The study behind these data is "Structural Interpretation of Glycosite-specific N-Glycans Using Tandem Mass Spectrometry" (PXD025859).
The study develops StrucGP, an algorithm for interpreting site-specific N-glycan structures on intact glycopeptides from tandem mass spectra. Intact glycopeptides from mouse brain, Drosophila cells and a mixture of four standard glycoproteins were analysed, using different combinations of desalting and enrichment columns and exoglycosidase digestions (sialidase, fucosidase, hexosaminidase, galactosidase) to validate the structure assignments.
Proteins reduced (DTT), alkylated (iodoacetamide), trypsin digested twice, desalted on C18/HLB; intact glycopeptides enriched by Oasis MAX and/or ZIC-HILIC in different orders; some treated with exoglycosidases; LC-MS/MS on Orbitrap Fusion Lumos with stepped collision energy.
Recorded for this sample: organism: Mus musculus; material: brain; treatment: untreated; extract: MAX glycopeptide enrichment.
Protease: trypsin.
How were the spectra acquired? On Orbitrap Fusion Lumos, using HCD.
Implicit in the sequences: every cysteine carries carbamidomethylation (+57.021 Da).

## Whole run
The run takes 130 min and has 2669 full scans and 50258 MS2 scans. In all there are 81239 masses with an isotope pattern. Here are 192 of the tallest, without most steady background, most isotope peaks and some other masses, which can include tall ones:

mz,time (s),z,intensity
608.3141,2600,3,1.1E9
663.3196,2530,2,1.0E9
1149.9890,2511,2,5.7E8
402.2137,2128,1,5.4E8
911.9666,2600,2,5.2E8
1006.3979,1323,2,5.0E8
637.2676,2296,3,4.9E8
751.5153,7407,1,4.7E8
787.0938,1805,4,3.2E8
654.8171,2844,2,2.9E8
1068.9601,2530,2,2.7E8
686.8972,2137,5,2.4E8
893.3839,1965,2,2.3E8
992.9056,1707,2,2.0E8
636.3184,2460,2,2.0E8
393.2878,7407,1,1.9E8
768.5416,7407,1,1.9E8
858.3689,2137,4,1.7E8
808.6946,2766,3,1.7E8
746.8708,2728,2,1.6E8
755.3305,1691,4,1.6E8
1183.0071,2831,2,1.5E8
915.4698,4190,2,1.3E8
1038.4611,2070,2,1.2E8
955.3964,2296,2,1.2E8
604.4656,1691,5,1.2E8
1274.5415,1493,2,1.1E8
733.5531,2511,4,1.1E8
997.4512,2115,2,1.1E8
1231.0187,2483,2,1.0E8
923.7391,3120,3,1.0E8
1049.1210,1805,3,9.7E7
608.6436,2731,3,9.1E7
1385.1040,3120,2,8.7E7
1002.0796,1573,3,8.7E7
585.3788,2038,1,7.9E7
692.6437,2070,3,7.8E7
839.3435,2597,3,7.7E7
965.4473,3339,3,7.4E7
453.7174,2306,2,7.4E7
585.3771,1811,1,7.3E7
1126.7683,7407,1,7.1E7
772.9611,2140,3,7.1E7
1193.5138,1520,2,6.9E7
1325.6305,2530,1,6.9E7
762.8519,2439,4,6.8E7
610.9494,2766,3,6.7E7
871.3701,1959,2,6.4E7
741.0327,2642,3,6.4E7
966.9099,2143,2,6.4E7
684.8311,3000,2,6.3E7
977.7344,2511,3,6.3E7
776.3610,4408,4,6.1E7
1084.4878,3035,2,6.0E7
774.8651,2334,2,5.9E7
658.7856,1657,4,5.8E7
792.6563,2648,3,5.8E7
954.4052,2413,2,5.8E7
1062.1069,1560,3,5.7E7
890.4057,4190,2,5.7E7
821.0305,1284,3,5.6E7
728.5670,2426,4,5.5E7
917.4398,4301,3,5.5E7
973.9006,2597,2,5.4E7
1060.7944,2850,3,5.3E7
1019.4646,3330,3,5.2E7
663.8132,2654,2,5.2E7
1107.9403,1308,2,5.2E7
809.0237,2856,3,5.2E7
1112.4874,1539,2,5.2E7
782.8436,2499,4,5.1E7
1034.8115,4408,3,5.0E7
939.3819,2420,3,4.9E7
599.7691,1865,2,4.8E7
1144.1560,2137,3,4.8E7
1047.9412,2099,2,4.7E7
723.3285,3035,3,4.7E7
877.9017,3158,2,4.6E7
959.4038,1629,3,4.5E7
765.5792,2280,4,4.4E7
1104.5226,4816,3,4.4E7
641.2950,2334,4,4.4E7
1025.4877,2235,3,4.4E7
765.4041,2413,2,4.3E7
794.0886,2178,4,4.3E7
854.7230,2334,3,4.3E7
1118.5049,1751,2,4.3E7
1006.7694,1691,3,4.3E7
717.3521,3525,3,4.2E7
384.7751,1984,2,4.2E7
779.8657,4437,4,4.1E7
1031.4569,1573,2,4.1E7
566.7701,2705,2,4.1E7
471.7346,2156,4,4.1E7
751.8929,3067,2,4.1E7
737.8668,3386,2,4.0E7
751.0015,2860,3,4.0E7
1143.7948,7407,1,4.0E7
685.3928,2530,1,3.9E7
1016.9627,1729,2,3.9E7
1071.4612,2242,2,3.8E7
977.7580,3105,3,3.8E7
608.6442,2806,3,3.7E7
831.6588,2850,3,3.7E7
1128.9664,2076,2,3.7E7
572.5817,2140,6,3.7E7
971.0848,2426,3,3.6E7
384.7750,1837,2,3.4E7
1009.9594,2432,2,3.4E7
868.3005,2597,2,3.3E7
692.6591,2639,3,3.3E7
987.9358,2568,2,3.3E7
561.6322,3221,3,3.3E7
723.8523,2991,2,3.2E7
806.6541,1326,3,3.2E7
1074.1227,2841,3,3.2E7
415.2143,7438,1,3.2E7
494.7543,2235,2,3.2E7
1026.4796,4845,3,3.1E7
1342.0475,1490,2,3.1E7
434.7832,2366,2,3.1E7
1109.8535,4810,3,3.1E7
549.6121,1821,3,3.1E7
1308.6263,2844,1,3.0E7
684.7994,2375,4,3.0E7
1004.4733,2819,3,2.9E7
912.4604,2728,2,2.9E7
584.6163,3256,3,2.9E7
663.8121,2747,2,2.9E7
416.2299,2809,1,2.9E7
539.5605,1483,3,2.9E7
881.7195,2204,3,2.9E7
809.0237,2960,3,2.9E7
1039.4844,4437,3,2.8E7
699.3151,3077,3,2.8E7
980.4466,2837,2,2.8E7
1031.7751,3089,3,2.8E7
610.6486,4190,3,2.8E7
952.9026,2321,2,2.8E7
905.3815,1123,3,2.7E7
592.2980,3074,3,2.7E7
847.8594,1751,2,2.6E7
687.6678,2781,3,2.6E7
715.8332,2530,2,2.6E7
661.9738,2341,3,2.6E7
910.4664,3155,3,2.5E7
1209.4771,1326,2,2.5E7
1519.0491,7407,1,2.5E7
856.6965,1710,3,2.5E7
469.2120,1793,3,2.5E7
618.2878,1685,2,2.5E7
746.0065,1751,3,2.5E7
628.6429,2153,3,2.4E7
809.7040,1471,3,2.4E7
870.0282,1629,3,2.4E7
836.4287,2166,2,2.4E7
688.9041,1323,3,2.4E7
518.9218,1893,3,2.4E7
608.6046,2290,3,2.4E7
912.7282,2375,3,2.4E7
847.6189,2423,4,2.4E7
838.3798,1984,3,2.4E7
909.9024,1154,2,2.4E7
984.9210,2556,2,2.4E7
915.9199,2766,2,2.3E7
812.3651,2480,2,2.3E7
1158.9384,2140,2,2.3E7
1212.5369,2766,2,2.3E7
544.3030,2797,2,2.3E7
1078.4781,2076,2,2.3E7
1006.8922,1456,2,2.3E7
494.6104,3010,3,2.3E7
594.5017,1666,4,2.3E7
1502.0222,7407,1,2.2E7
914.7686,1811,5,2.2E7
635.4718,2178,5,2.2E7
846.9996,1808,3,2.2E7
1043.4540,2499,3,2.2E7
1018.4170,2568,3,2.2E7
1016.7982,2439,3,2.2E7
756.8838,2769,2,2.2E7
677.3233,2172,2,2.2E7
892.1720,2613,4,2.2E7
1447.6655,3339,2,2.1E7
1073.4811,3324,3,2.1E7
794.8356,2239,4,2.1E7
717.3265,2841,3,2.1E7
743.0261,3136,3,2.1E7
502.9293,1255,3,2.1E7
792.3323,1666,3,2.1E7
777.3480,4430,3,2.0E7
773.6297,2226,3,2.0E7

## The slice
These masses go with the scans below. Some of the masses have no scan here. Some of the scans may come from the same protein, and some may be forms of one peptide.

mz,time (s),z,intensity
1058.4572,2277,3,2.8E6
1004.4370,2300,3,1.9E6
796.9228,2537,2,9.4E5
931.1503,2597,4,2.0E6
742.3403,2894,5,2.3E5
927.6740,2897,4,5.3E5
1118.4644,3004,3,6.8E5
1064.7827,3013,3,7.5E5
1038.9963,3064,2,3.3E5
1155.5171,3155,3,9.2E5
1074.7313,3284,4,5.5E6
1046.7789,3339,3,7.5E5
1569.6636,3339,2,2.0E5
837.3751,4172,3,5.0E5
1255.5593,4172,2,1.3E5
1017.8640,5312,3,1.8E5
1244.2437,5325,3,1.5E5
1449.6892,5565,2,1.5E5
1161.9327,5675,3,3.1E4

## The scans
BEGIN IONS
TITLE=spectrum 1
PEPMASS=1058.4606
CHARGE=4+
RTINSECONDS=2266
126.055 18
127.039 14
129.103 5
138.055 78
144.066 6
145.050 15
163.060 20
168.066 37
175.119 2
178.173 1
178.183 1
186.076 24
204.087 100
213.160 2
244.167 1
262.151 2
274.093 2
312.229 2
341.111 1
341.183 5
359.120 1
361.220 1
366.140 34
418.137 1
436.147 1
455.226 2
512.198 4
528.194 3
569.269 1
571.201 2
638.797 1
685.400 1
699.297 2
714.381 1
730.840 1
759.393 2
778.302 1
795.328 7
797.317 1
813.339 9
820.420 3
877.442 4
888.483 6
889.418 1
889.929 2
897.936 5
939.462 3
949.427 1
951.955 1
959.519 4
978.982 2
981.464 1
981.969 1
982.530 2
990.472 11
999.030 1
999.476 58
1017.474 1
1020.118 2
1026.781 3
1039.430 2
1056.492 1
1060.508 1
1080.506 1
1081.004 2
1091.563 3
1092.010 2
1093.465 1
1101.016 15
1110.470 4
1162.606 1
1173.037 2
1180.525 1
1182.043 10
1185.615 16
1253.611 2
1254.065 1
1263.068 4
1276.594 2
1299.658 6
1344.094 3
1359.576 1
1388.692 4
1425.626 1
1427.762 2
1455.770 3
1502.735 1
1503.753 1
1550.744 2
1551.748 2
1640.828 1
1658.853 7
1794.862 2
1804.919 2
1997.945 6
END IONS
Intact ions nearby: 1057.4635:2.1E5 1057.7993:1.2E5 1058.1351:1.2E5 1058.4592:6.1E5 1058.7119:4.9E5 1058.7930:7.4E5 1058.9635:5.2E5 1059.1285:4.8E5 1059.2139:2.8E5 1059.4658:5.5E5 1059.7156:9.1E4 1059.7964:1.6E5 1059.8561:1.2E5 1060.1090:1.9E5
Fragment matches:
- 175.12: y1
- 262.15: y2
- 361.22: y3
- 685.40: y6
- 982.53: y9
- 359.12: b3
- 571.20: b5
- 699.30: b6
- 813.34: b7
- 1039.43: b9
- 1110.47: b10
- 341.11: b3-H2O
- 795.33: b7-H2O
- 138.06: ox HexNAc fragment
- 144.07: ox HexNAc fragment
- 168.07: ox HexNAc-2H2O
- 186.08: ox HexNAc-H2O
- 204.09: ox HexNAc
- 274.09: ox NeuAc-H2O
- 366.14: ox HexHexNAc
- 512.20: ox HexHexNAcFuc
- 528.19: ox Hex2HexNAc
- 897.94: Y0++
- 999.48: Y1++
- 1101.02: Y2++
- 1182.04: Y3++
- 1263.07: Y4++
- 1344.09: Y5++
- 1794.86: Y0
- 1997.95: Y1
- 341.18: internal-PDK
- 455.23: internal-NPDK
Candidate sequences:
1. EDNPDKNPEAPLNVSR plus an N-glycan near 2434 Da; its composition is open, taking the precursor as the M+2 isotope peak | highly likely, 90%

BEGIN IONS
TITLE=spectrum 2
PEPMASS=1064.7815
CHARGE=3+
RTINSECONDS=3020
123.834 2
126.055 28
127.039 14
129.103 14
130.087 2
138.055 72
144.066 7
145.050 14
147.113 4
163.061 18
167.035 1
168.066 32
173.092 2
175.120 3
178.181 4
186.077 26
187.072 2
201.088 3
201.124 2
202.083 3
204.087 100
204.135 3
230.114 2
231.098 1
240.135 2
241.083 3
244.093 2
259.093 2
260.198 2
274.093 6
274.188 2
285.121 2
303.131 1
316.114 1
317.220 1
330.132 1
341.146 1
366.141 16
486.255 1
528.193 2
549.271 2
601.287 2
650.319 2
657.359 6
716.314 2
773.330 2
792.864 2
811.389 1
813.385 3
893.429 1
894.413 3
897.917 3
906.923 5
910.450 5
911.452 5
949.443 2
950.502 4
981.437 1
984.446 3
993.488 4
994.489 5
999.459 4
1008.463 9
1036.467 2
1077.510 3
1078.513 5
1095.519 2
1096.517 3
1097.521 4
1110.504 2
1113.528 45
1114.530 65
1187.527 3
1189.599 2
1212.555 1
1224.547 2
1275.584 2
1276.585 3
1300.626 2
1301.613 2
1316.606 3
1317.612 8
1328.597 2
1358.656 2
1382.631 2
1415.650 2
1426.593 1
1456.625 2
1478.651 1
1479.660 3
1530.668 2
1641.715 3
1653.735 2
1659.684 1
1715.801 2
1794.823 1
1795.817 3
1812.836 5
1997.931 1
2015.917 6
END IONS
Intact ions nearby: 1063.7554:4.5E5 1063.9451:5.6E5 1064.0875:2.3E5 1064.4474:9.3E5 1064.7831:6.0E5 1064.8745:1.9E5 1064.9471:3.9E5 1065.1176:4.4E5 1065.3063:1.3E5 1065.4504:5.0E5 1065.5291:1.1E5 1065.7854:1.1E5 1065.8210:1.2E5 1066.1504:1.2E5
Fragment matches:
- 147.11: y1
- 260.20: y2
- 549.27: y4
- 650.32: y5
- 813.39: y6
- 984.45: y8
- 1097.52: y9
- 1212.56: y10
- 1456.63: y12
- 792.86: y13++
- 486.26: b4
- 601.29: b5
- 716.31: b6
- 129.10: y1-H2O
- 130.09: y1-NH3
- 811.39: b7-H2O
- 201.12: a2
- 138.06: ox HexNAc fragment
- 144.07: ox HexNAc fragment
- 168.07: ox HexNAc-2H2O
- 186.08: ox HexNAc-H2O
- 204.09: ox HexNAc
- 366.14: ox HexHexNAc
- 528.19: ox Hex2HexNAc
- 906.92: Y0++
- 1008.46: Y1++
- 1812.84: Y0
- 2015.92: Y1
Candidate sequences:
1. EVKEDDIGNYTCELK carrying about 1378 Da of N-glycan of unsettled composition, taking the precursor as the M+1 isotope peak | highly likely, 90%

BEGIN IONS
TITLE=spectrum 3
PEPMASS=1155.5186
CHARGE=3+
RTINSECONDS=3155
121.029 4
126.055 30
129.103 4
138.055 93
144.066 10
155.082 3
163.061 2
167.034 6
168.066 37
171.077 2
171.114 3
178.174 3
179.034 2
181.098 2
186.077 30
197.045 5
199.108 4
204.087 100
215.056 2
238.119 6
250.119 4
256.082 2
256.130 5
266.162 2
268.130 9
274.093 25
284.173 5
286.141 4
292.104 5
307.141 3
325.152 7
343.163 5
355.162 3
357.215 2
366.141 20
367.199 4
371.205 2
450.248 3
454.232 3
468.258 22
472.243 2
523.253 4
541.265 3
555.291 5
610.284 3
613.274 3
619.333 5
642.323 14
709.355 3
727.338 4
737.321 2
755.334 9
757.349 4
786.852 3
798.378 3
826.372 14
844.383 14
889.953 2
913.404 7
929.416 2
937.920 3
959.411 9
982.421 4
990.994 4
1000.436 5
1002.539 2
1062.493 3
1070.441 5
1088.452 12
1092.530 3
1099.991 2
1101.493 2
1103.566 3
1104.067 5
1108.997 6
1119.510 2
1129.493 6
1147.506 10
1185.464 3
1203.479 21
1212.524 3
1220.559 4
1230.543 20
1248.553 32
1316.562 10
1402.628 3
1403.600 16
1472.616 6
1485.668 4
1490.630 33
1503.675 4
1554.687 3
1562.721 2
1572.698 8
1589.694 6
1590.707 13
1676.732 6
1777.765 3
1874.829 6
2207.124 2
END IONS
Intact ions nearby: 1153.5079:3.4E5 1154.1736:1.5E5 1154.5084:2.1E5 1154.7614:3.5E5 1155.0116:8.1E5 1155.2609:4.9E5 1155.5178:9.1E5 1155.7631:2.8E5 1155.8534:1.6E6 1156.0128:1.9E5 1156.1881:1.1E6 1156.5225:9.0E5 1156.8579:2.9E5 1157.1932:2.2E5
Fragment matches:
- 284.17: y2
- 371.21: y3
- 468.26: y4
- 555.29: y5
- 642.32: y6
- 757.35: y7
- 844.38: y8
- 959.41: y9
- 1088.45: y10
- 1203.48: y11
- 1316.56: y12
- 1403.60: y13
- 1490.63: y14
- 1589.69: y15
- 1676.73: y16
- 1777.77: y17
- 1874.83: y18
- 937.92: y18++
- 1109.00: y22++
- 755.33: b8
- 826.37: b9
- 913.40: b10
- 1000.44: b11
- 1147.51: b12
- 1248.55: b13
- 1402.63: b15
- 1503.68: b16
- 1590.71: b17
- 129.10: y1-H2O
- 266.16: y2-H2O
- 450.25: y4-H2O
- 1070.44: y10-H2O
- 1185.46: y11-H2O
- 1472.62: y14-H2O
- 1099.99: y22-H2O++
- 737.32: b8-H2O
- 982.42: b11-H2O
- 1129.49: b12-H2O
- 1230.54: b13-H2O
- 1485.67: b16-H2O
- 1572.70: b17-H2O
- 786.85: b17-H2O++
- 929.42: b20-H2O++
- 727.34: a8
- 798.38: a9
- 1119.51: a12
- 1220.56: a13
- 1562.72: a17
- 155.08: internal-PG
- 171.11: internal-TP-CO
- 181.10: internal-TP-H2O
- 199.11: internal-TP
- 238.12: internal-TPG-H2O
- 256.13: internal-TPG
- 268.13: internal-TSP-H2O
- 286.14: internal-TSP
- 343.16: internal-PGTS
- 472.24: internal-PTSVS
- 541.27: internal-PGTSPT
Candidate sequences:
1. GEGSSSLHASSFTPGTSPTSVSSLDEDSDSSPSHK | almost certain, 99%

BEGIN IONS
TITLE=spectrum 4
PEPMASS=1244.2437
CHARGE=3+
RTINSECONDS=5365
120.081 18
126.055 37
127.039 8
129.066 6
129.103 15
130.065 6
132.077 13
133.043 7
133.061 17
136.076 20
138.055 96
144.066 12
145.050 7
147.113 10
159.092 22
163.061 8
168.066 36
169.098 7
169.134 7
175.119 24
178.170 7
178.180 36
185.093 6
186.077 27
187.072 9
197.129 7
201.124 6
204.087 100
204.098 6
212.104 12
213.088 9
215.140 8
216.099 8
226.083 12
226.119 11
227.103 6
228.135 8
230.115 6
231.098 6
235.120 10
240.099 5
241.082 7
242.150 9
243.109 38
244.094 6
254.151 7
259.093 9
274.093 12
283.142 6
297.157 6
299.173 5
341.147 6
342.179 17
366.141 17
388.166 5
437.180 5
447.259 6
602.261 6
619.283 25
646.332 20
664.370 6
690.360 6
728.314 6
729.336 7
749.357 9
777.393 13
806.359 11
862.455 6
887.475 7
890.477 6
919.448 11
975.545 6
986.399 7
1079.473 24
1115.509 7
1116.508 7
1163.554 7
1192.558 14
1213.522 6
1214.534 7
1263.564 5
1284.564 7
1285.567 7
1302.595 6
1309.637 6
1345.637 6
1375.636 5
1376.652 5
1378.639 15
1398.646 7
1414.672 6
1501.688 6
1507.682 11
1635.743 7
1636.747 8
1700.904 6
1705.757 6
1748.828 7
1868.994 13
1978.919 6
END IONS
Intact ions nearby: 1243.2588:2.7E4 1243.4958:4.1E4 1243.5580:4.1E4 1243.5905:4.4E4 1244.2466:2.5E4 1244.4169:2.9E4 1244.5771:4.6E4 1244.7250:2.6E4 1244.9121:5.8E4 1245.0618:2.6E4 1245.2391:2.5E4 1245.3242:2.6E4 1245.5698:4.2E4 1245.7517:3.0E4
Fragment matches:
- 175.12: y1
- 806.36: y6
- 919.45: y7
- 1079.47: y8
- 1192.56: y9
- 1378.64: y10
- 1507.68: y11
- 1635.74: y12
- 1748.83: y13
- 1978.92: y15
- 1163.55: y18++
- 1501.69: y24++
- 243.11: b2
- 342.18: b3
- 729.34: b6
- 226.08: b2-NH3
- 1705.76: b28-H2O++
- 388.17: internal-QVC
- 120.08: Imm-F
- 133.04: Imm-C(cam)
- 159.09: Imm-W
- 1636.75: y12 isotope
Candidate sequences:
1. NQVCNLCGFNPTPHLTEIQEWLCLNCQTQR | highly likely, 90%

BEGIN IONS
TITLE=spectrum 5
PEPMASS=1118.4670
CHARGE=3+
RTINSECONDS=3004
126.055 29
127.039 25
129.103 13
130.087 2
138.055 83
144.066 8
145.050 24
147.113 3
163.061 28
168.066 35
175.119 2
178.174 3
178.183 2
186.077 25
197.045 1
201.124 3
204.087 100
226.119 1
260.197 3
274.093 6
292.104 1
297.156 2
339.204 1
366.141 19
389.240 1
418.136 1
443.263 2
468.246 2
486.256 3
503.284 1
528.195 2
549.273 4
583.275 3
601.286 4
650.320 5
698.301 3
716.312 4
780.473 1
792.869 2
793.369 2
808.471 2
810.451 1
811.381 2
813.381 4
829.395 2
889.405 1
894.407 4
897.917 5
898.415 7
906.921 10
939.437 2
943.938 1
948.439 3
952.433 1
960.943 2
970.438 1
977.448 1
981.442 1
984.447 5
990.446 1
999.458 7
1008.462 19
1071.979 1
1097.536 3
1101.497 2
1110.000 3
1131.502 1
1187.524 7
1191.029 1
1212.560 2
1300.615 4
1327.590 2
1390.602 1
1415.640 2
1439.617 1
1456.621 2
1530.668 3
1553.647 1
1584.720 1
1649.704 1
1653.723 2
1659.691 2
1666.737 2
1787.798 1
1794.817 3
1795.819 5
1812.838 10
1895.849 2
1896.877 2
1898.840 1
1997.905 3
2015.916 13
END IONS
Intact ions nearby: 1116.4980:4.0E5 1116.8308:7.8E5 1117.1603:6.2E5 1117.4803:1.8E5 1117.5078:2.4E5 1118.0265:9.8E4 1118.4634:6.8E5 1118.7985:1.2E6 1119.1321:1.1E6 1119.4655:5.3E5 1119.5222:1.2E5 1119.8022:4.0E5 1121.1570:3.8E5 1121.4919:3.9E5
Fragment matches:
- 147.11: y1
- 260.20: y2
- 389.24: y3
- 549.27: y4
- 650.32: y5
- 813.38: y6
- 984.45: y8
- 1097.54: y9
- 1212.56: y10
- 1327.59: y11
- 1456.62: y12
- 1584.72: y13
- 792.87: y13++
- 486.26: b4
- 601.29: b5
- 716.31: b6
- 829.40: b7
- 1553.65: b13
- 1666.74: b14
- 129.10: y1-H2O
- 130.09: y1-NH3
- 1439.62: y12-NH3
- 339.20: b3-H2O
- 468.25: b4-H2O
- 583.28: b5-H2O
- 698.30: b6-H2O
- 811.38: b7-H2O
- 1649.70: b14-NH3
- 201.12: a2
- 138.06: ox HexNAc fragment
- 144.07: ox HexNAc fragment
- 168.07: ox HexNAc-2H2O
- 186.08: ox HexNAc-H2O
- 204.09: ox HexNAc
- 366.14: ox HexHexNAc
- 528.20: ox Hex2HexNAc
- 906.92: Y0++
- 1008.46: Y1++
- 1110.00: Y2++
- 1191.03: Y3++
- 1812.84: Y0
- 2015.92: Y1
- 793.37: y13++ isotope
Candidate sequences:
1. EVKEDDIGNYTCELK with an N-glycan of about 1541 Da, composition not settled | highly likely, 90%

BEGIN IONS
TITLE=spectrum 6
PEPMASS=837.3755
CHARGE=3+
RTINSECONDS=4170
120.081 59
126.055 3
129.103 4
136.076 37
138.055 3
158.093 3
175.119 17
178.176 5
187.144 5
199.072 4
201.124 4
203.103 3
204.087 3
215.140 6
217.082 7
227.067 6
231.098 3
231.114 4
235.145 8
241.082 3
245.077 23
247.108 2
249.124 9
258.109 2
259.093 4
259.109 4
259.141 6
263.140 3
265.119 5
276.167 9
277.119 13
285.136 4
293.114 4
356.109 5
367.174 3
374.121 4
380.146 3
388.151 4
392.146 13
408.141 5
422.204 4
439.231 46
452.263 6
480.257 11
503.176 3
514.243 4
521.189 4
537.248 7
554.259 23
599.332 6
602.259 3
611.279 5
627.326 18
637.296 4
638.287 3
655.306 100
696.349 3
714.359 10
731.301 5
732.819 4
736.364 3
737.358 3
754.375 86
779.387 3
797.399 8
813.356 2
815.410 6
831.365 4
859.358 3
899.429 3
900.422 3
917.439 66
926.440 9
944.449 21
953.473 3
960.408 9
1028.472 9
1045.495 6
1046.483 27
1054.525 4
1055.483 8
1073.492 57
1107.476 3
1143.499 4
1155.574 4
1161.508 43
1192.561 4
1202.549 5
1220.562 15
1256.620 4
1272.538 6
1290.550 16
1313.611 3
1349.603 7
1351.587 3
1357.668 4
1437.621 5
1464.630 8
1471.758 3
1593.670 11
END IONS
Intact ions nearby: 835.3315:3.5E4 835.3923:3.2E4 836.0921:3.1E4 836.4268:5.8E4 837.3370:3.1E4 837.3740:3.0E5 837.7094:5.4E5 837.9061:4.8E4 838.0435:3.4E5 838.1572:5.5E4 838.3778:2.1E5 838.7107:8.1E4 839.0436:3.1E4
Fragment matches:
- 175.12: y1
- 276.17: y2
- 439.23: y3
- 554.26: y4
- 655.31: y5
- 754.38: y6
- 917.44: y7
- 1046.48: y8
- 1161.51: y9
- 1290.55: y10
- 1437.62: y11
- 215.14: b2
- 480.26: b4
- 627.33: b5
- 714.36: b6
- 815.41: b7
- 944.45: b8
- 1073.49: b9
- 537.25: b9++
- 1220.56: b10
- 1349.60: b11
- 1464.63: b12
- 732.82: b12++
- 1593.67: b13
- 158.09: y1-NH3
- 259.14: y2-NH3
- 422.20: y3-NH3
- 637.30: y5-H2O
- 736.36: y6-H2O
- 899.43: y7-H2O
- 1028.47: y8-H2O
- 1143.50: y9-H2O
- 1272.54: y10-H2O
- 696.35: b6-H2O
- 797.40: b7-H2O
- 926.44: b8-H2O
- 1055.48: b9-H2O
- 1202.55: b10-H2O
- 187.14: a2
- 452.26: a4
- 599.33: a5
- 1045.50: a9
- 1192.56: a10
- 831.37: parent-H2O+++
- 199.07: internal-TD-H2O
- 201.12: internal-VT
- 203.10: internal-TE-CO
- 217.08: internal-TD
- 227.07: internal-ED-H2O
- 231.10: internal-TE
- 235.15: internal-YV-CO
- 241.08: internal-EE-H2O
- 245.08: internal-ED
- 247.11: internal-YT-H2O
- 249.12: internal-EF-CO
- 259.09: internal-EE
- 259.11: internal-EF-H2O
- 263.14: internal-YV
- 265.12: internal-YT
- 277.12: internal-EF
- 285.14: internal-HF
- 293.11: internal-EY
- 356.11: internal-EDE-H2O
- 367.17: internal-TQH
- 374.12: internal-EDE
- 380.15: internal-TDY
- 392.15: internal-FED
- 408.14: internal-DEY
- 514.24: internal-TQHF
- 521.19: internal-EFED
- 120.08: Imm-F
- 136.08: Imm-Y
Candidate sequences:
1. ITQHFSTEEFEDEYVTDYTR | almost certain, 99%

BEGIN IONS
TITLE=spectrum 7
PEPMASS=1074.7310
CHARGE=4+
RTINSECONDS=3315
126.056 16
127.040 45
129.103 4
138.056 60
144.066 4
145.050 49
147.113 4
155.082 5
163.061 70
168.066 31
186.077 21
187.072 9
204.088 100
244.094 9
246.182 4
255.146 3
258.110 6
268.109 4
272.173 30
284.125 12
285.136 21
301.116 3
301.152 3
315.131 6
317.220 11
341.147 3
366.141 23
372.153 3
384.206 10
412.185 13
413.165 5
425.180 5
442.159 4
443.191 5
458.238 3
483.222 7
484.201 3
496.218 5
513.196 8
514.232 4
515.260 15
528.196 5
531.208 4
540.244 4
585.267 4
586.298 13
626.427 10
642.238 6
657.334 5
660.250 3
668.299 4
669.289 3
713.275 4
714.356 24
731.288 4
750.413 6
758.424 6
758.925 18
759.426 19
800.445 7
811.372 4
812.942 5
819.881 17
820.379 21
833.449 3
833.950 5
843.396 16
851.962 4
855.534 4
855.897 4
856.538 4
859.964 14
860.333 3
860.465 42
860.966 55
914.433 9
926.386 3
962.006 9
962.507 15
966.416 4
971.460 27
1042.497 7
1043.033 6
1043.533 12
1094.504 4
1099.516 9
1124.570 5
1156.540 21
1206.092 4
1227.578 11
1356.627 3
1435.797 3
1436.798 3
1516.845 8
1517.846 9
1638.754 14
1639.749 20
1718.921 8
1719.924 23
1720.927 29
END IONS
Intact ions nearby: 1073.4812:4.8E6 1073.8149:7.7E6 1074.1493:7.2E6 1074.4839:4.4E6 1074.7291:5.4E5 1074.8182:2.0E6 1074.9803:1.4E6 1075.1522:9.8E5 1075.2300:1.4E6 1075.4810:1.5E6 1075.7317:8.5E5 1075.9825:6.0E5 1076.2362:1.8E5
Fragment matches: -
Candidate sequences: none found

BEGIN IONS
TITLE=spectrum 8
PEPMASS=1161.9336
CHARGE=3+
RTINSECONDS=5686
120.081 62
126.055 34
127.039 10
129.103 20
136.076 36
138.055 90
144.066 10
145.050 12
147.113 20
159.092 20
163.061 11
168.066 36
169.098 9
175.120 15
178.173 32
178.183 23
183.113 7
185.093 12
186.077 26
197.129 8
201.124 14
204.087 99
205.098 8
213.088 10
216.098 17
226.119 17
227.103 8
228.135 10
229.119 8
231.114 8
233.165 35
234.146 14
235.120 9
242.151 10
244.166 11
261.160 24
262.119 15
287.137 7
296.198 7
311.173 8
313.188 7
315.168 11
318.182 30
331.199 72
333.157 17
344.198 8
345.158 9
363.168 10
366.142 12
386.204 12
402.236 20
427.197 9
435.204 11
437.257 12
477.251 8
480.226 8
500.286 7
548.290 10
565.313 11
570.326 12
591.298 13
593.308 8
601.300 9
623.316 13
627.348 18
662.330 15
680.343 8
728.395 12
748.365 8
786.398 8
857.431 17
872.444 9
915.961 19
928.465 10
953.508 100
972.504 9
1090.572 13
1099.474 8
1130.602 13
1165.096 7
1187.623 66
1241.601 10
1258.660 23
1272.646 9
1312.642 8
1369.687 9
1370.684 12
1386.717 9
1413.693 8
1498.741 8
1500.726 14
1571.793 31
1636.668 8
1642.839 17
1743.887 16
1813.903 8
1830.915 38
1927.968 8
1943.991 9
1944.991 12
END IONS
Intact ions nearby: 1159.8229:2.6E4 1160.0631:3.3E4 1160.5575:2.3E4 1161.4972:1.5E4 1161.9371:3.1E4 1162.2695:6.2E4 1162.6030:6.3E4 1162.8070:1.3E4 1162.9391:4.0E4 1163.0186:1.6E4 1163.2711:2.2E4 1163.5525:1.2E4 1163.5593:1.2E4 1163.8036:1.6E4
Fragment matches:
- 147.11: y1
- 234.15: y2
- 331.20: y3
- 402.24: y4
- 570.33: y6
- 627.35: y7
- 728.40: y8
- 953.51: y10
- 1090.57: y11
- 1187.62: y12
- 1258.66: y13
- 1386.72: y14
- 1571.79: y16
- 786.40: y16++
- 1642.84: y17
- 1743.89: y18
- 872.44: y18++
- 1830.92: y19
- 915.96: y19++
- 1943.99: y20
- 972.50: y20++
- 1165.10: y24++
- 1272.65: y26++
- 261.16: b2
- 318.18: b3
- 593.31: b6
- 680.34: b7
- 129.10: y1-H2O
- 313.19: y3-H2O
- 228.14: y5-H2O++
- 1369.69: y14-NH3
- 1813.90: y19-NH3
- 662.33: b7-H2O
- 233.17: a2
- 565.31: a6
- 169.10: internal-AP
- 183.11: internal-SI-H2O
- 185.09: internal-PS
- 201.12: internal-SI
- 205.10: internal-FG
- 216.10: internal-SQ
- 226.12: internal-PQ
- 235.12: internal-PH
- 262.12: internal-GFG
- 287.14: internal-SQA
- 315.17: internal-SNL
- 333.16: internal-GFGA
- 345.16: internal-FSQ-H2O
- 363.17: internal-FSQ
- 386.20: internal-ASNL
- 120.08: Imm-F
- 1370.68: y14-NH3 isotope
- 1944.99: y20 isotope
Candidate sequences:
1. LFGFGASIFSQASNLISTAGQQAPHPQTGPAAPSK | almost certain, 99%

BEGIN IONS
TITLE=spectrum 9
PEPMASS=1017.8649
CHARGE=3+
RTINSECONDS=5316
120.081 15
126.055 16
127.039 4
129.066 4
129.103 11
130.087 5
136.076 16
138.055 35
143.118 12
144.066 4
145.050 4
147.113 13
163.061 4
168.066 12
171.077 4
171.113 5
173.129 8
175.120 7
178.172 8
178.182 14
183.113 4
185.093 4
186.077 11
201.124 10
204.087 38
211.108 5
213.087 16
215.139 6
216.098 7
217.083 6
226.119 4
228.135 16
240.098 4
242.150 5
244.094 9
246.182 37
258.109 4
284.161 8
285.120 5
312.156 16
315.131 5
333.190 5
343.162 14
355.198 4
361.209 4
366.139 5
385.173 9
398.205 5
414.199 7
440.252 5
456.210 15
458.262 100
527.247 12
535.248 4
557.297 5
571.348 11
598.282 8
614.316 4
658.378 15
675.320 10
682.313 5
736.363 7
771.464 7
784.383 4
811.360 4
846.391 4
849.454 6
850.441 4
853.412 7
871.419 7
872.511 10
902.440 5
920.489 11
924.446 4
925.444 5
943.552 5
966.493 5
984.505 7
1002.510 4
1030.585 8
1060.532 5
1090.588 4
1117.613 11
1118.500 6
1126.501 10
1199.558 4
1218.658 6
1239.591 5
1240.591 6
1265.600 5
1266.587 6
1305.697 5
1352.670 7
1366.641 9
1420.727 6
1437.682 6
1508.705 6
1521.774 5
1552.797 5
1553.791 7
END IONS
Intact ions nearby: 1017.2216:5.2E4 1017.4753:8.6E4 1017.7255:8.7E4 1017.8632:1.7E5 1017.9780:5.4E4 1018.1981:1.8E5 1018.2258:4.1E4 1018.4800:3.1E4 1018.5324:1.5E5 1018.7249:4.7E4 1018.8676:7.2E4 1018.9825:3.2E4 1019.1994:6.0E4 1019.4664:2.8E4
Fragment matches:
- 147.11: y1
- 246.18: y2
- 361.21: y3
- 458.26: y4
- 571.35: y5
- 658.38: y6
- 771.46: y7
- 872.51: y8
- 943.55: y9
- 1030.59: y10
- 1117.61: y11
- 1218.66: y12
- 1305.70: y13
- 1420.73: y14
- 1521.77: y15
- 228.14: b2
- 343.16: b3
- 414.20: b4
- 614.32: b6
- 1002.51: b10
- 129.10: y1-H2O
- 130.09: y1-NH3
- 440.25: y4-H2O
- 211.11: b2-NH3
- 784.38: b8-H2O
- 871.42: b9-H2O
- 984.51: b10-H2O
- 216.10: internal-SGA
- 312.16: internal-PDV
- 315.13: internal-QDA
Candidate sequences:
1. VQDASLTSSILSGASLTDSTSSATLSIPDVK | almost certain, 99%

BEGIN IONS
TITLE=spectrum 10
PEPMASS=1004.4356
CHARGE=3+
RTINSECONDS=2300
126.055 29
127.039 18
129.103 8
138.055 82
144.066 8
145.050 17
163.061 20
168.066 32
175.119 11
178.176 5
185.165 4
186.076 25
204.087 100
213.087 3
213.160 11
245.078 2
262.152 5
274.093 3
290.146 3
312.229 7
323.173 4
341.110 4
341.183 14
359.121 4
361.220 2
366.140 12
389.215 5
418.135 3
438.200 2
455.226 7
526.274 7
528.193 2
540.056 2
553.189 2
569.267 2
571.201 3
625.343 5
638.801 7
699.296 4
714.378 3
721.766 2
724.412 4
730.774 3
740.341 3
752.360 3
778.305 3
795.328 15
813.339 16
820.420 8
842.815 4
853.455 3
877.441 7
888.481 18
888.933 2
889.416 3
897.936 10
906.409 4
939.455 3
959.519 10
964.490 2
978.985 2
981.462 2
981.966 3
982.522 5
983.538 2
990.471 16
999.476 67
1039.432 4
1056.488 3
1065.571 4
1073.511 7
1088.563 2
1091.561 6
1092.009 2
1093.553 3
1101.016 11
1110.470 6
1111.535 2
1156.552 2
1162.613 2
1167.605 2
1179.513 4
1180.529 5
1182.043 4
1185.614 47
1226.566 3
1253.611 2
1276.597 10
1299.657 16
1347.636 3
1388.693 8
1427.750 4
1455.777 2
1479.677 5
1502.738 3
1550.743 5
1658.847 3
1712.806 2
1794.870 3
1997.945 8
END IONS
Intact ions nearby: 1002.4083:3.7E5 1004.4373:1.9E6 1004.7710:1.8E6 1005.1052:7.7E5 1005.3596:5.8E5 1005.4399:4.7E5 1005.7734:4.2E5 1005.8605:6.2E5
Fragment matches:
- 175.12: y1
- 262.15: y2
- 361.22: y3
- 245.08: b2
- 359.12: b3
- 571.20: b5
- 699.30: b6
- 813.34: b7
- 1039.43: b9
- 1110.47: b10
- 341.11: b3-H2O
- 553.19: b5-H2O
- 795.33: b7-H2O
- 138.06: ox HexNAc fragment
- 144.07: ox HexNAc fragment
- 168.07: ox HexNAc-2H2O
- 186.08: ox HexNAc-H2O
- 204.09: ox HexNAc
- 366.14: ox HexHexNAc
- 528.19: ox Hex2HexNAc
- 897.94: Y0++
- 999.48: Y1++
- 1101.02: Y2++
- 1182.04: Y3++
- 1794.87: Y0
- 1997.95: Y1
- 213.09: internal-PD
- 341.18: internal-PDK
- 455.23: internal-NPDK
Candidate sequences:
1. EDNPDKNPEAPLN(+1216.42)VSR | highly likely, 90%

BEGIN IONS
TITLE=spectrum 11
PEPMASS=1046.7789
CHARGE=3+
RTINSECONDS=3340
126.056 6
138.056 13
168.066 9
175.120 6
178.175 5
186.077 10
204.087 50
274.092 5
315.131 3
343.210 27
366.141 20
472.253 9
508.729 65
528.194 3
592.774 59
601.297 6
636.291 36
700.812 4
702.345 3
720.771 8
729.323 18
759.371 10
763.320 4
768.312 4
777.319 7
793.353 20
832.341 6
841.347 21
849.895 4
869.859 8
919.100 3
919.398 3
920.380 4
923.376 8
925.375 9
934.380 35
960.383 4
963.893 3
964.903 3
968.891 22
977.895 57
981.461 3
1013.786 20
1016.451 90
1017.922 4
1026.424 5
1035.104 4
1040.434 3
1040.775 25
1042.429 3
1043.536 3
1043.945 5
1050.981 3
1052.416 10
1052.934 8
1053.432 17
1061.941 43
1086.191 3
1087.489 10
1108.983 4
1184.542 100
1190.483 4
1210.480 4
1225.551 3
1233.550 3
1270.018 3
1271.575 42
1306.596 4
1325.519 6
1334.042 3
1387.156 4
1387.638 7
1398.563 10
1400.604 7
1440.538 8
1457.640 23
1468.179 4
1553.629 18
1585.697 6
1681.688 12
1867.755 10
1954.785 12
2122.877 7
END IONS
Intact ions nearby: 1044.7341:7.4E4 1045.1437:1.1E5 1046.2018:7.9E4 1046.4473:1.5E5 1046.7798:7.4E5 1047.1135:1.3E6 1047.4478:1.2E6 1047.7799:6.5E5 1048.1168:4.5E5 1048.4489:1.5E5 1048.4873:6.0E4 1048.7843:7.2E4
Fragment matches:
- 175.12: y1
- 343.21: y3
- 472.25: y4
- 601.30: y5
- 702.35: y6
- 759.37: y7
- 919.40: y8
- 1016.45: y9
- 508.73: y9++
- 1087.49: y10
- 1184.54: y11
- 592.77: y11++
- 1271.58: y12
- 636.29: y12++
- 700.81: y13++
- 1457.64: y14
- 729.32: y14++
- 1585.70: y15
- 793.35: y15++
- 849.90: y16++
- 923.38: b7
- 1052.42: b8
- 1210.48: b10
- 1325.52: b11
- 1440.54: b12
- 720.77: b12++
- 1553.63: b13
- 777.32: b13++
- 1681.69: b14
- 841.35: b14++
- 869.86: b15++
- 1867.76: b16
- 934.38: b16++
- 1954.79: b17
- 977.90: b17++
- 1026.42: b18++
- 2122.88: b19
- 1061.94: b19++
- 1190.48: b21++
- 1334.04: b24++
- 1398.56: b25++
- 315.13: b5-H2O++
- 768.31: b13-H2O++
- 832.34: b14-H2O++
- 925.38: b16-H2O++
- 968.89: b17-H2O++
- 1052.93: b19-H2O++
- 1053.43: b19-NH3++
- 1040.78: parent-H2O+++
Candidate sequences:
1. FHTTCFEEGTDDIQGESPAPCGTEEPAR | almost certain, 99%

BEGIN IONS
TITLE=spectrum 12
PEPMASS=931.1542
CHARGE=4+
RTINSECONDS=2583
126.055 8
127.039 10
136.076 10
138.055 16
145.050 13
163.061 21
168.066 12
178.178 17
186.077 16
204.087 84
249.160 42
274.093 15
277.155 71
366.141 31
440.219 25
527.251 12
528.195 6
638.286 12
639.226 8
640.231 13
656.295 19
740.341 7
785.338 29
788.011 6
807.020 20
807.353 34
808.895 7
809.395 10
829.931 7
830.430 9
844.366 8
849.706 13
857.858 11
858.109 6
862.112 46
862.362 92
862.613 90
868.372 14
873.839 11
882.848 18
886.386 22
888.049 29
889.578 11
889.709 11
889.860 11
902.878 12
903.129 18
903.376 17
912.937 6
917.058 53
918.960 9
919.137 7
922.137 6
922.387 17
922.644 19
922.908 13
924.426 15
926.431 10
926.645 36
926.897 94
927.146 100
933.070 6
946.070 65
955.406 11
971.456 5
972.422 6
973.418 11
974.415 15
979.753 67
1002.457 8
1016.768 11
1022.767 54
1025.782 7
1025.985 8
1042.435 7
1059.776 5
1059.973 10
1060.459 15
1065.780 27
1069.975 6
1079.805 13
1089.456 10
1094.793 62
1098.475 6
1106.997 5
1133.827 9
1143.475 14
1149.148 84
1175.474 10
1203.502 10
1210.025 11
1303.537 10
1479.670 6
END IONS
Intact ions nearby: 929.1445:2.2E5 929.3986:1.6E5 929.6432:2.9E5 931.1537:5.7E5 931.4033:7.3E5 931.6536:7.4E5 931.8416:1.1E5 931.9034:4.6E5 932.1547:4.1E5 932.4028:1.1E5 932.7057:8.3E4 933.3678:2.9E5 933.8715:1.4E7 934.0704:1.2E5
Fragment matches:
- 808.90: y15++
- 1002.46: y18++
- 1059.97: y19++
- 788.01: y21+++
- 1210.03: y22++
- 807.02: y22+++
- 849.71: y23+++
- 888.05: y24+++
- 917.06: y25+++
- 946.07: y26+++
- 979.75: y27+++
- 1022.77: y28+++
- 1065.78: y29+++
- 1094.79: y30+++
- 1149.15: y31+++
- 862.11: y31++++
- 1203.50: y32+++
- 902.88: y32++++
- 277.16: b2
- 440.22: b3
- 527.25: b4
- 656.30: b5
- 785.34: b6
- 886.39: b7
- 973.42: b8
- 1060.46: b9
- 1175.47: b10
- 1303.54: b11
- 638.29: b5-H2O
- 868.37: b7-H2O
- 955.41: b8-H2O
- 1042.44: b9-H2O
- 249.16: a2
- 926.65: parent-H2O++++
- 926.90: parent-NH3++++
- 136.08: Imm-Y
- 807.35: y22+++ isotope
- 809.40: y15++ isotope
- 862.36: y31++++ isotope
- 862.61: y31++++ 2nd isotope
- 903.13: y32++++ isotope
- 903.38: y32++++ 2nd isotope
- 927.15: parent-NH3++++ isotope
Candidate sequences:
1. IYYSEETSSDQGNEDEEEPKEASSSTELHSSEK | highly likely, 90%

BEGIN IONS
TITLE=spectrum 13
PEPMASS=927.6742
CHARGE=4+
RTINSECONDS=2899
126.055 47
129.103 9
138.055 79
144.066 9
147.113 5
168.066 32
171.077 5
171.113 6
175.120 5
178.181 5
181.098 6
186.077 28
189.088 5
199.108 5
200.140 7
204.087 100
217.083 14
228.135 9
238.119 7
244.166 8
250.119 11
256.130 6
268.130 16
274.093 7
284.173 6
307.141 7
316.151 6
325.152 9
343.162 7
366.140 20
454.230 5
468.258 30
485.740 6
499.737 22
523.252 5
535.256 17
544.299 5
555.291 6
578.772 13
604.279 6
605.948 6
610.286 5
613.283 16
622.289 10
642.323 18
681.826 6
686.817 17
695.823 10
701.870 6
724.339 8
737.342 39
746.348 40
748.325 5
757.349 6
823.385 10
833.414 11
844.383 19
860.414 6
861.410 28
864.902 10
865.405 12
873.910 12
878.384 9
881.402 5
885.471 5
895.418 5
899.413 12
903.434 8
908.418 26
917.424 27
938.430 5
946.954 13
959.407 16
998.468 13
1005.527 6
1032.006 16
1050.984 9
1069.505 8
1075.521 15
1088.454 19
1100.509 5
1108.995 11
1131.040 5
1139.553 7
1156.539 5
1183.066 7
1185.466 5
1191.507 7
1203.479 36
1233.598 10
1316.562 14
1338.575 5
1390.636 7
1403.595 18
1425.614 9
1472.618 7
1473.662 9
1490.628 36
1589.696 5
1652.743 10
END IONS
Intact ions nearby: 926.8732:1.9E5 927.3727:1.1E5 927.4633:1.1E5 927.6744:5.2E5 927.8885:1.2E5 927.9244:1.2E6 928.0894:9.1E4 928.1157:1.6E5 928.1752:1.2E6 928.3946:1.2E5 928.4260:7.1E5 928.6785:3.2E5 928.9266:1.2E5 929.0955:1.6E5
Relative to scan 3, the neutral mass is about 243.13 Da heavier. Shared peaks include scan 3's y9, y10, y11, y12, y13, y14, y15 and y22++. Moved by the same mass: scan 3's b8 to 998.47 (b10 here), b9 to 1069.51 (b11 here), b10 to 1156.54 (b12 here), b12 to 1390.64 (b14 here).
Fragment matches:
- 147.11: y1
- 284.17: y2
- 468.26: y4
- 555.29: y5
- 642.32: y6
- 757.35: y7
- 844.38: y8
- 959.41: y9
- 1088.45: y10
- 1203.48: y11
- 1316.56: y12
- 1403.60: y13
- 1490.63: y14
- 1589.70: y15
- 1109.00: y22++
- 748.33: b8
- 861.41: b9
- 998.47: b10
- 499.74: b10++
- 1069.51: b11
- 535.26: b11++
- 1156.54: b12
- 578.77: b12++
- 622.29: b13++
- 1390.64: b14
- 695.82: b14++
- 746.35: b15++
- 823.39: b17++
- 873.91: b18++
- 917.42: b19++
- 129.10: y1-H2O
- 1185.47: y11-H2O
- 1472.62: y14-H2O
- 613.28: b13-H2O++
- 686.82: b14-H2O++
- 737.34: b15-H2O++
- 864.90: b18-H2O++
- 908.42: b19-H2O++
- 1050.98: b22-H2O++
- 833.41: a9
- 171.08: internal-TS-H2O
- 171.11: internal-TP-CO
- 181.10: internal-TP-H2O
- 189.09: internal-TS
- 199.11: internal-TP
- 238.12: internal-TPG-H2O
- 256.13: internal-TPG
- 316.15: internal-SLD
- 343.16: internal-PGTS
- 865.41: b18-H2O++ isotope
Candidate sequences:
1. SRGEGSSSLHASSFTPGTSPTSVSSLDEDSDSSPSHK | almost certain, 99%

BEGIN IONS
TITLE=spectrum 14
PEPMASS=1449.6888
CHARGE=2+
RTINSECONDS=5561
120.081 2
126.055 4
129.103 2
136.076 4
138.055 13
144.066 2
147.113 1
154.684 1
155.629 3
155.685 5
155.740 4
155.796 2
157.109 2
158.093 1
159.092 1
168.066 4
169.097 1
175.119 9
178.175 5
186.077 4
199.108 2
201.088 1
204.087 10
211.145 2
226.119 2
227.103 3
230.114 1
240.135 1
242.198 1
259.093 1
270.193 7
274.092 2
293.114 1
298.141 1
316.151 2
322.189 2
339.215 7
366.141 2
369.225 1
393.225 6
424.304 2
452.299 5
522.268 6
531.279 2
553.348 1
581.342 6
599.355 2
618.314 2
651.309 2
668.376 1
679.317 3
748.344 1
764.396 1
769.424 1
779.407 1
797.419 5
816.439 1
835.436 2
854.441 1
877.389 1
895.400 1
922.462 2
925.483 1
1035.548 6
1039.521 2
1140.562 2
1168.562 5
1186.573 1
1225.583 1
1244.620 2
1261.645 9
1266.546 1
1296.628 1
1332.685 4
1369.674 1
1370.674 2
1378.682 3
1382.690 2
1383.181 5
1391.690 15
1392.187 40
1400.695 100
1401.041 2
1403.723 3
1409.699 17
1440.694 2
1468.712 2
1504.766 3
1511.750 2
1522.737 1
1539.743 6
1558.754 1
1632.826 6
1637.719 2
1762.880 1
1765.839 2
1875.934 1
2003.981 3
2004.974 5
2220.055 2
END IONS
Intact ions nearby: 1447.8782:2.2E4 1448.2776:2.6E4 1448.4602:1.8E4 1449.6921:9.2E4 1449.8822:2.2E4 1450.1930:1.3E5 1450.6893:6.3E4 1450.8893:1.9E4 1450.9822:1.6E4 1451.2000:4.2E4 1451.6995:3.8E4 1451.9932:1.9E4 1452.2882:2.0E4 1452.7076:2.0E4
Fragment matches:
- 175.12: y1
- 322.19: y2
- 393.23: y3
- 522.27: y4
- 651.31: y5
- 764.40: y6
- 835.44: y7
- 922.46: y8
- 1035.55: y9
- 1261.65: y11
- 1332.69: y12
- 1403.72: y13
- 1504.77: y14
- 1632.83: y16
- 2003.98: y20
- 2220.06: y22
- 270.19: b2
- 679.32: b5
- 895.40: b7
- 1266.55: b11
- 1637.72: b16
- 157.11: y1-H2O
- 158.09: y1-NH3
- 1244.62: y11-NH3
- 779.41: y15-H2O++
- 339.22: b3-H3PO4
- 452.30: b4-H3PO4
- 581.34: b5-H3PO4
- 668.38: b6-H3PO4
- 748.34: b6-H2O
- 797.42: b7-H3PO4
- 877.39: b7-H2O
- 854.44: b8-H3PO4
- 925.48: b9-H3PO4
- 1039.52: b10-H3PO4
- 1168.56: b11-H3PO4
- 1225.58: b12-H3PO4
- 1296.63: b13-H3PO4
- 1468.71: b15-H3PO4
- 1539.74: b16-H3PO4
- 1765.84: b18-H3PO4
- 242.20: a2
- 1400.70: parent-H3PO4++
- 169.10: internal-AP
- 199.11: internal-PE-CO
- 201.09: internal-EA
- 227.10: internal-PE
- 230.11: internal-GAT
- 240.14: internal-AAP
- 259.09: internal-EE
- 298.14: internal-APE
- 120.08: Imm-F
- 2004.97: y20 isotope
Candidate sequences:
1. RLS(+79.97)LESEGANEGATAAPELSALEEAFR | almost certain, 98%

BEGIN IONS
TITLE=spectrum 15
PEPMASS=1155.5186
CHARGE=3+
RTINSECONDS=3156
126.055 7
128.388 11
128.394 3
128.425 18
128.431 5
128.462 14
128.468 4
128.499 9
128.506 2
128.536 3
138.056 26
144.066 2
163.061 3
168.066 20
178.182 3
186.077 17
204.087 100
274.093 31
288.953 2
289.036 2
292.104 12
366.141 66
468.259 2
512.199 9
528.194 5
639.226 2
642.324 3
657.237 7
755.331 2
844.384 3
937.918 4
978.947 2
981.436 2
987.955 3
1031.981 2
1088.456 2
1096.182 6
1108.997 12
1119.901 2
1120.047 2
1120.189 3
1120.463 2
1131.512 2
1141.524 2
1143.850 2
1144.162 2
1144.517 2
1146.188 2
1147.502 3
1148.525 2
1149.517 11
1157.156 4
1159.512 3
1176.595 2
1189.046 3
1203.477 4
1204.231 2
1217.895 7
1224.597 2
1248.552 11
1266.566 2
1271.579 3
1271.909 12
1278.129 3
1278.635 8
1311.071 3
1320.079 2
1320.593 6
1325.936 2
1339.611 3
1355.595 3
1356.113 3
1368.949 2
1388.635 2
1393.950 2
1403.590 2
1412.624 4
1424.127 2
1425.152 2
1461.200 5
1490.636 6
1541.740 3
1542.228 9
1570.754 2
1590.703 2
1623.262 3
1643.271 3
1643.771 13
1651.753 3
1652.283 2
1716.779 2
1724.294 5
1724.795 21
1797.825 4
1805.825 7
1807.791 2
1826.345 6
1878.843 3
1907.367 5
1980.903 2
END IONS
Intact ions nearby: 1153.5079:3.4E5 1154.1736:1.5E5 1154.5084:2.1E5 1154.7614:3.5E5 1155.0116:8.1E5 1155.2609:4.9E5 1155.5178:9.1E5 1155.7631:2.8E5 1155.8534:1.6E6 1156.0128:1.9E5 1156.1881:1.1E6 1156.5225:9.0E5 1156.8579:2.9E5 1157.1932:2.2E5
The same precursor as scan 3 and at about the same time. The peaks in common include scan 3's y6, y8, y10, y11, y13, y14, y18++ and y22++.
Fragment matches:
- 468.26: y4
- 642.32: y6
- 844.38: y8
- 1088.46: y10
- 1203.48: y11
- 1403.59: y13
- 1490.64: y14
- 937.92: y18++
- 981.44: y19++
- 1109.00: y22++
- 1159.51: y23++
- 1320.08: y26++
- 1355.60: y27++
- 1424.13: y28++
- 755.33: b8
- 1147.50: b12
- 1248.55: b13
- 1590.70: b17
- 987.96: b21++
- 1131.51: b24++
- 1189.05: b25++
- 1311.07: b27++
- 978.95: b21-H2O++
- 1149.52: parent-H2O+++
Candidate sequences:
1. GEGSSSLHASSFTPGTSPTSVSSLDEDSDSSPSHK | highly likely, 90%

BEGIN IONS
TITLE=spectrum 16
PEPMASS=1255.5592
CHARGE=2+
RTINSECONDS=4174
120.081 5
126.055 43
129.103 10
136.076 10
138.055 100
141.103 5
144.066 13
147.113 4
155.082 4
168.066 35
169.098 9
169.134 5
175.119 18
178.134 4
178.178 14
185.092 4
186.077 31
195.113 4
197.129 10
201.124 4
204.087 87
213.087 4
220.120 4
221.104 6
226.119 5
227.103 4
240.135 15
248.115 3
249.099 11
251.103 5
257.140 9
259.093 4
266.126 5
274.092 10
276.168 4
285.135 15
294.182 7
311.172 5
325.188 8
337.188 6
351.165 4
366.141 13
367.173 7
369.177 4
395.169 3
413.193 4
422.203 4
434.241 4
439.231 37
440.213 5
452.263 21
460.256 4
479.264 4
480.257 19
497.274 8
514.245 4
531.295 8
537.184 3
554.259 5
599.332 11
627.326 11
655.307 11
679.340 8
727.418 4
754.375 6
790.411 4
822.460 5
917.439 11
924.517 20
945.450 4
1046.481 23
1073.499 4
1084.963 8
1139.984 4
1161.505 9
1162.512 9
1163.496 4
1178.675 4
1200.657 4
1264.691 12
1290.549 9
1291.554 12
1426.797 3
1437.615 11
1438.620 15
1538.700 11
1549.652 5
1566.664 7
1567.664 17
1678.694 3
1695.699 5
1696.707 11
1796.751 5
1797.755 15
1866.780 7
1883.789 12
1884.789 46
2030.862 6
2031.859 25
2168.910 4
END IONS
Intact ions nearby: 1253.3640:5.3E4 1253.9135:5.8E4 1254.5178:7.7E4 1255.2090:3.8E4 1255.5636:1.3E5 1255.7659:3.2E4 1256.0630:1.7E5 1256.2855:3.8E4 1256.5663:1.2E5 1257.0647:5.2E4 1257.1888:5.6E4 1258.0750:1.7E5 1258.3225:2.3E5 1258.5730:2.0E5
Same neutral mass as scan 6, in a different charge state and at about the same time. Shared peaks include scan 6's y4, y5, y6, y7, y8, y9, y10 and y11.
Fragment matches:
- 175.12: y1
- 276.17: y2
- 439.23: y3
- 554.26: y4
- 655.31: y5
- 754.38: y6
- 917.44: y7
- 1046.48: y8
- 1161.51: y9
- 1290.55: y10
- 1437.62: y11
- 1566.66: y12
- 1695.70: y13
- 1796.75: y14
- 1883.79: y15
- 2030.86: y16
- 480.26: b4
- 627.33: b5
- 1073.50: b9
- 422.20: y3-NH3
- 1678.69: y13-NH3
- 1139.98: y18-NH3++
- 197.13: b2-H2O
- 325.19: b3-H2O
- 452.26: a4
- 599.33: a5
- 367.17: internal-TQH
- 413.19: internal-QHF
- 514.25: internal-TQHF
- 537.18: internal-EDEY
- 120.08: Imm-F
- 136.08: Imm-Y
- 1162.51: y9 isotope
- 1291.55: y10 isotope
- 1438.62: y11 isotope
Candidate sequences:
1. ITQHFSTEEFEDEYVTDYTR | almost certain, 99%

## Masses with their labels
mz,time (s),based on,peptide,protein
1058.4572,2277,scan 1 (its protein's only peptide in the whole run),"EDNPDKNPEAPLNVSR carrying about 2434 Da of N-glycan of unsettled composition, taking the precursor as the M+2 isotope peak",Sema7a (rests on one peptide)
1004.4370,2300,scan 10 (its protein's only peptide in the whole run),EDNPDKNPEAPLN(+1216.42)VSR,Sema7a (rests on one peptide)
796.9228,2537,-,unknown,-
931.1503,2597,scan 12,IYYSEETSSDQGNEDEEEPKEASSSTELHSSEK,Plcg1
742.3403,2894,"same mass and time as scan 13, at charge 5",SRGEGSSSLHASSFTPGTSPTSVSSLDEDSDSSPSHK,Pclo
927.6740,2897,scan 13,SRGEGSSSLHASSFTPGTSPTSVSSLDEDSDSSPSHK,Pclo
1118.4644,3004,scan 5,EVKEDDIGNYTCELK plus an N-glycan near 1541 Da; its composition is open,Il1rapl1
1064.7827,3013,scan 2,"EVKEDDIGNYTCELK, glycosylated (about 1378 Da of glycan, composition uncertain), taking the precursor as the M+1 isotope peak",Il1rapl1
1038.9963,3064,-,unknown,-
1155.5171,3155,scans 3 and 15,GEGSSSLHASSFTPGTSPTSVSSLDEDSDSSPSHK,Pclo
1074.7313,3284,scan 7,unknown,-
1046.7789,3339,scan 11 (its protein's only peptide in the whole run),FHTTCFEEGTDDIQGESPAPCGTEEPAR,CACNA1A (rests on one peptide)
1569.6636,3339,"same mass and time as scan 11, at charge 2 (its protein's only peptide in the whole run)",FHTTCFEEGTDDIQGESPAPCGTEEPAR,CACNA1A (rests on one peptide)
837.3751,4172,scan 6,ITQHFSTEEFEDEYVTDYTR,Pclo
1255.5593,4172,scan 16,ITQHFSTEEFEDEYVTDYTR,Pclo
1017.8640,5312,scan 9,VQDASLTSSILSGASLTDSTSSATLSIPDVK,Pclo
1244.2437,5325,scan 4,NQVCNLCGFNPTPHLTEIQEWLCLNCQTQR,Pclo
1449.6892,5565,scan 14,RLS(+79.97)LESEGANEGATAAPELSALEEAFR,Tppp
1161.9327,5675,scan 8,LFGFGASIFSQASNLISTAGQQAPHPQTGPAAPSK,Pclo

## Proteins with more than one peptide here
- Scans 3, 4, 6, 8, 9, 13, 15 and 16: 6 peptides of Protein piccolo (Pclo, Q9QYX7). These scans cover residues 869-903, 1022-1051, 1647-1683 and 2036-2086 of its 5068 residues.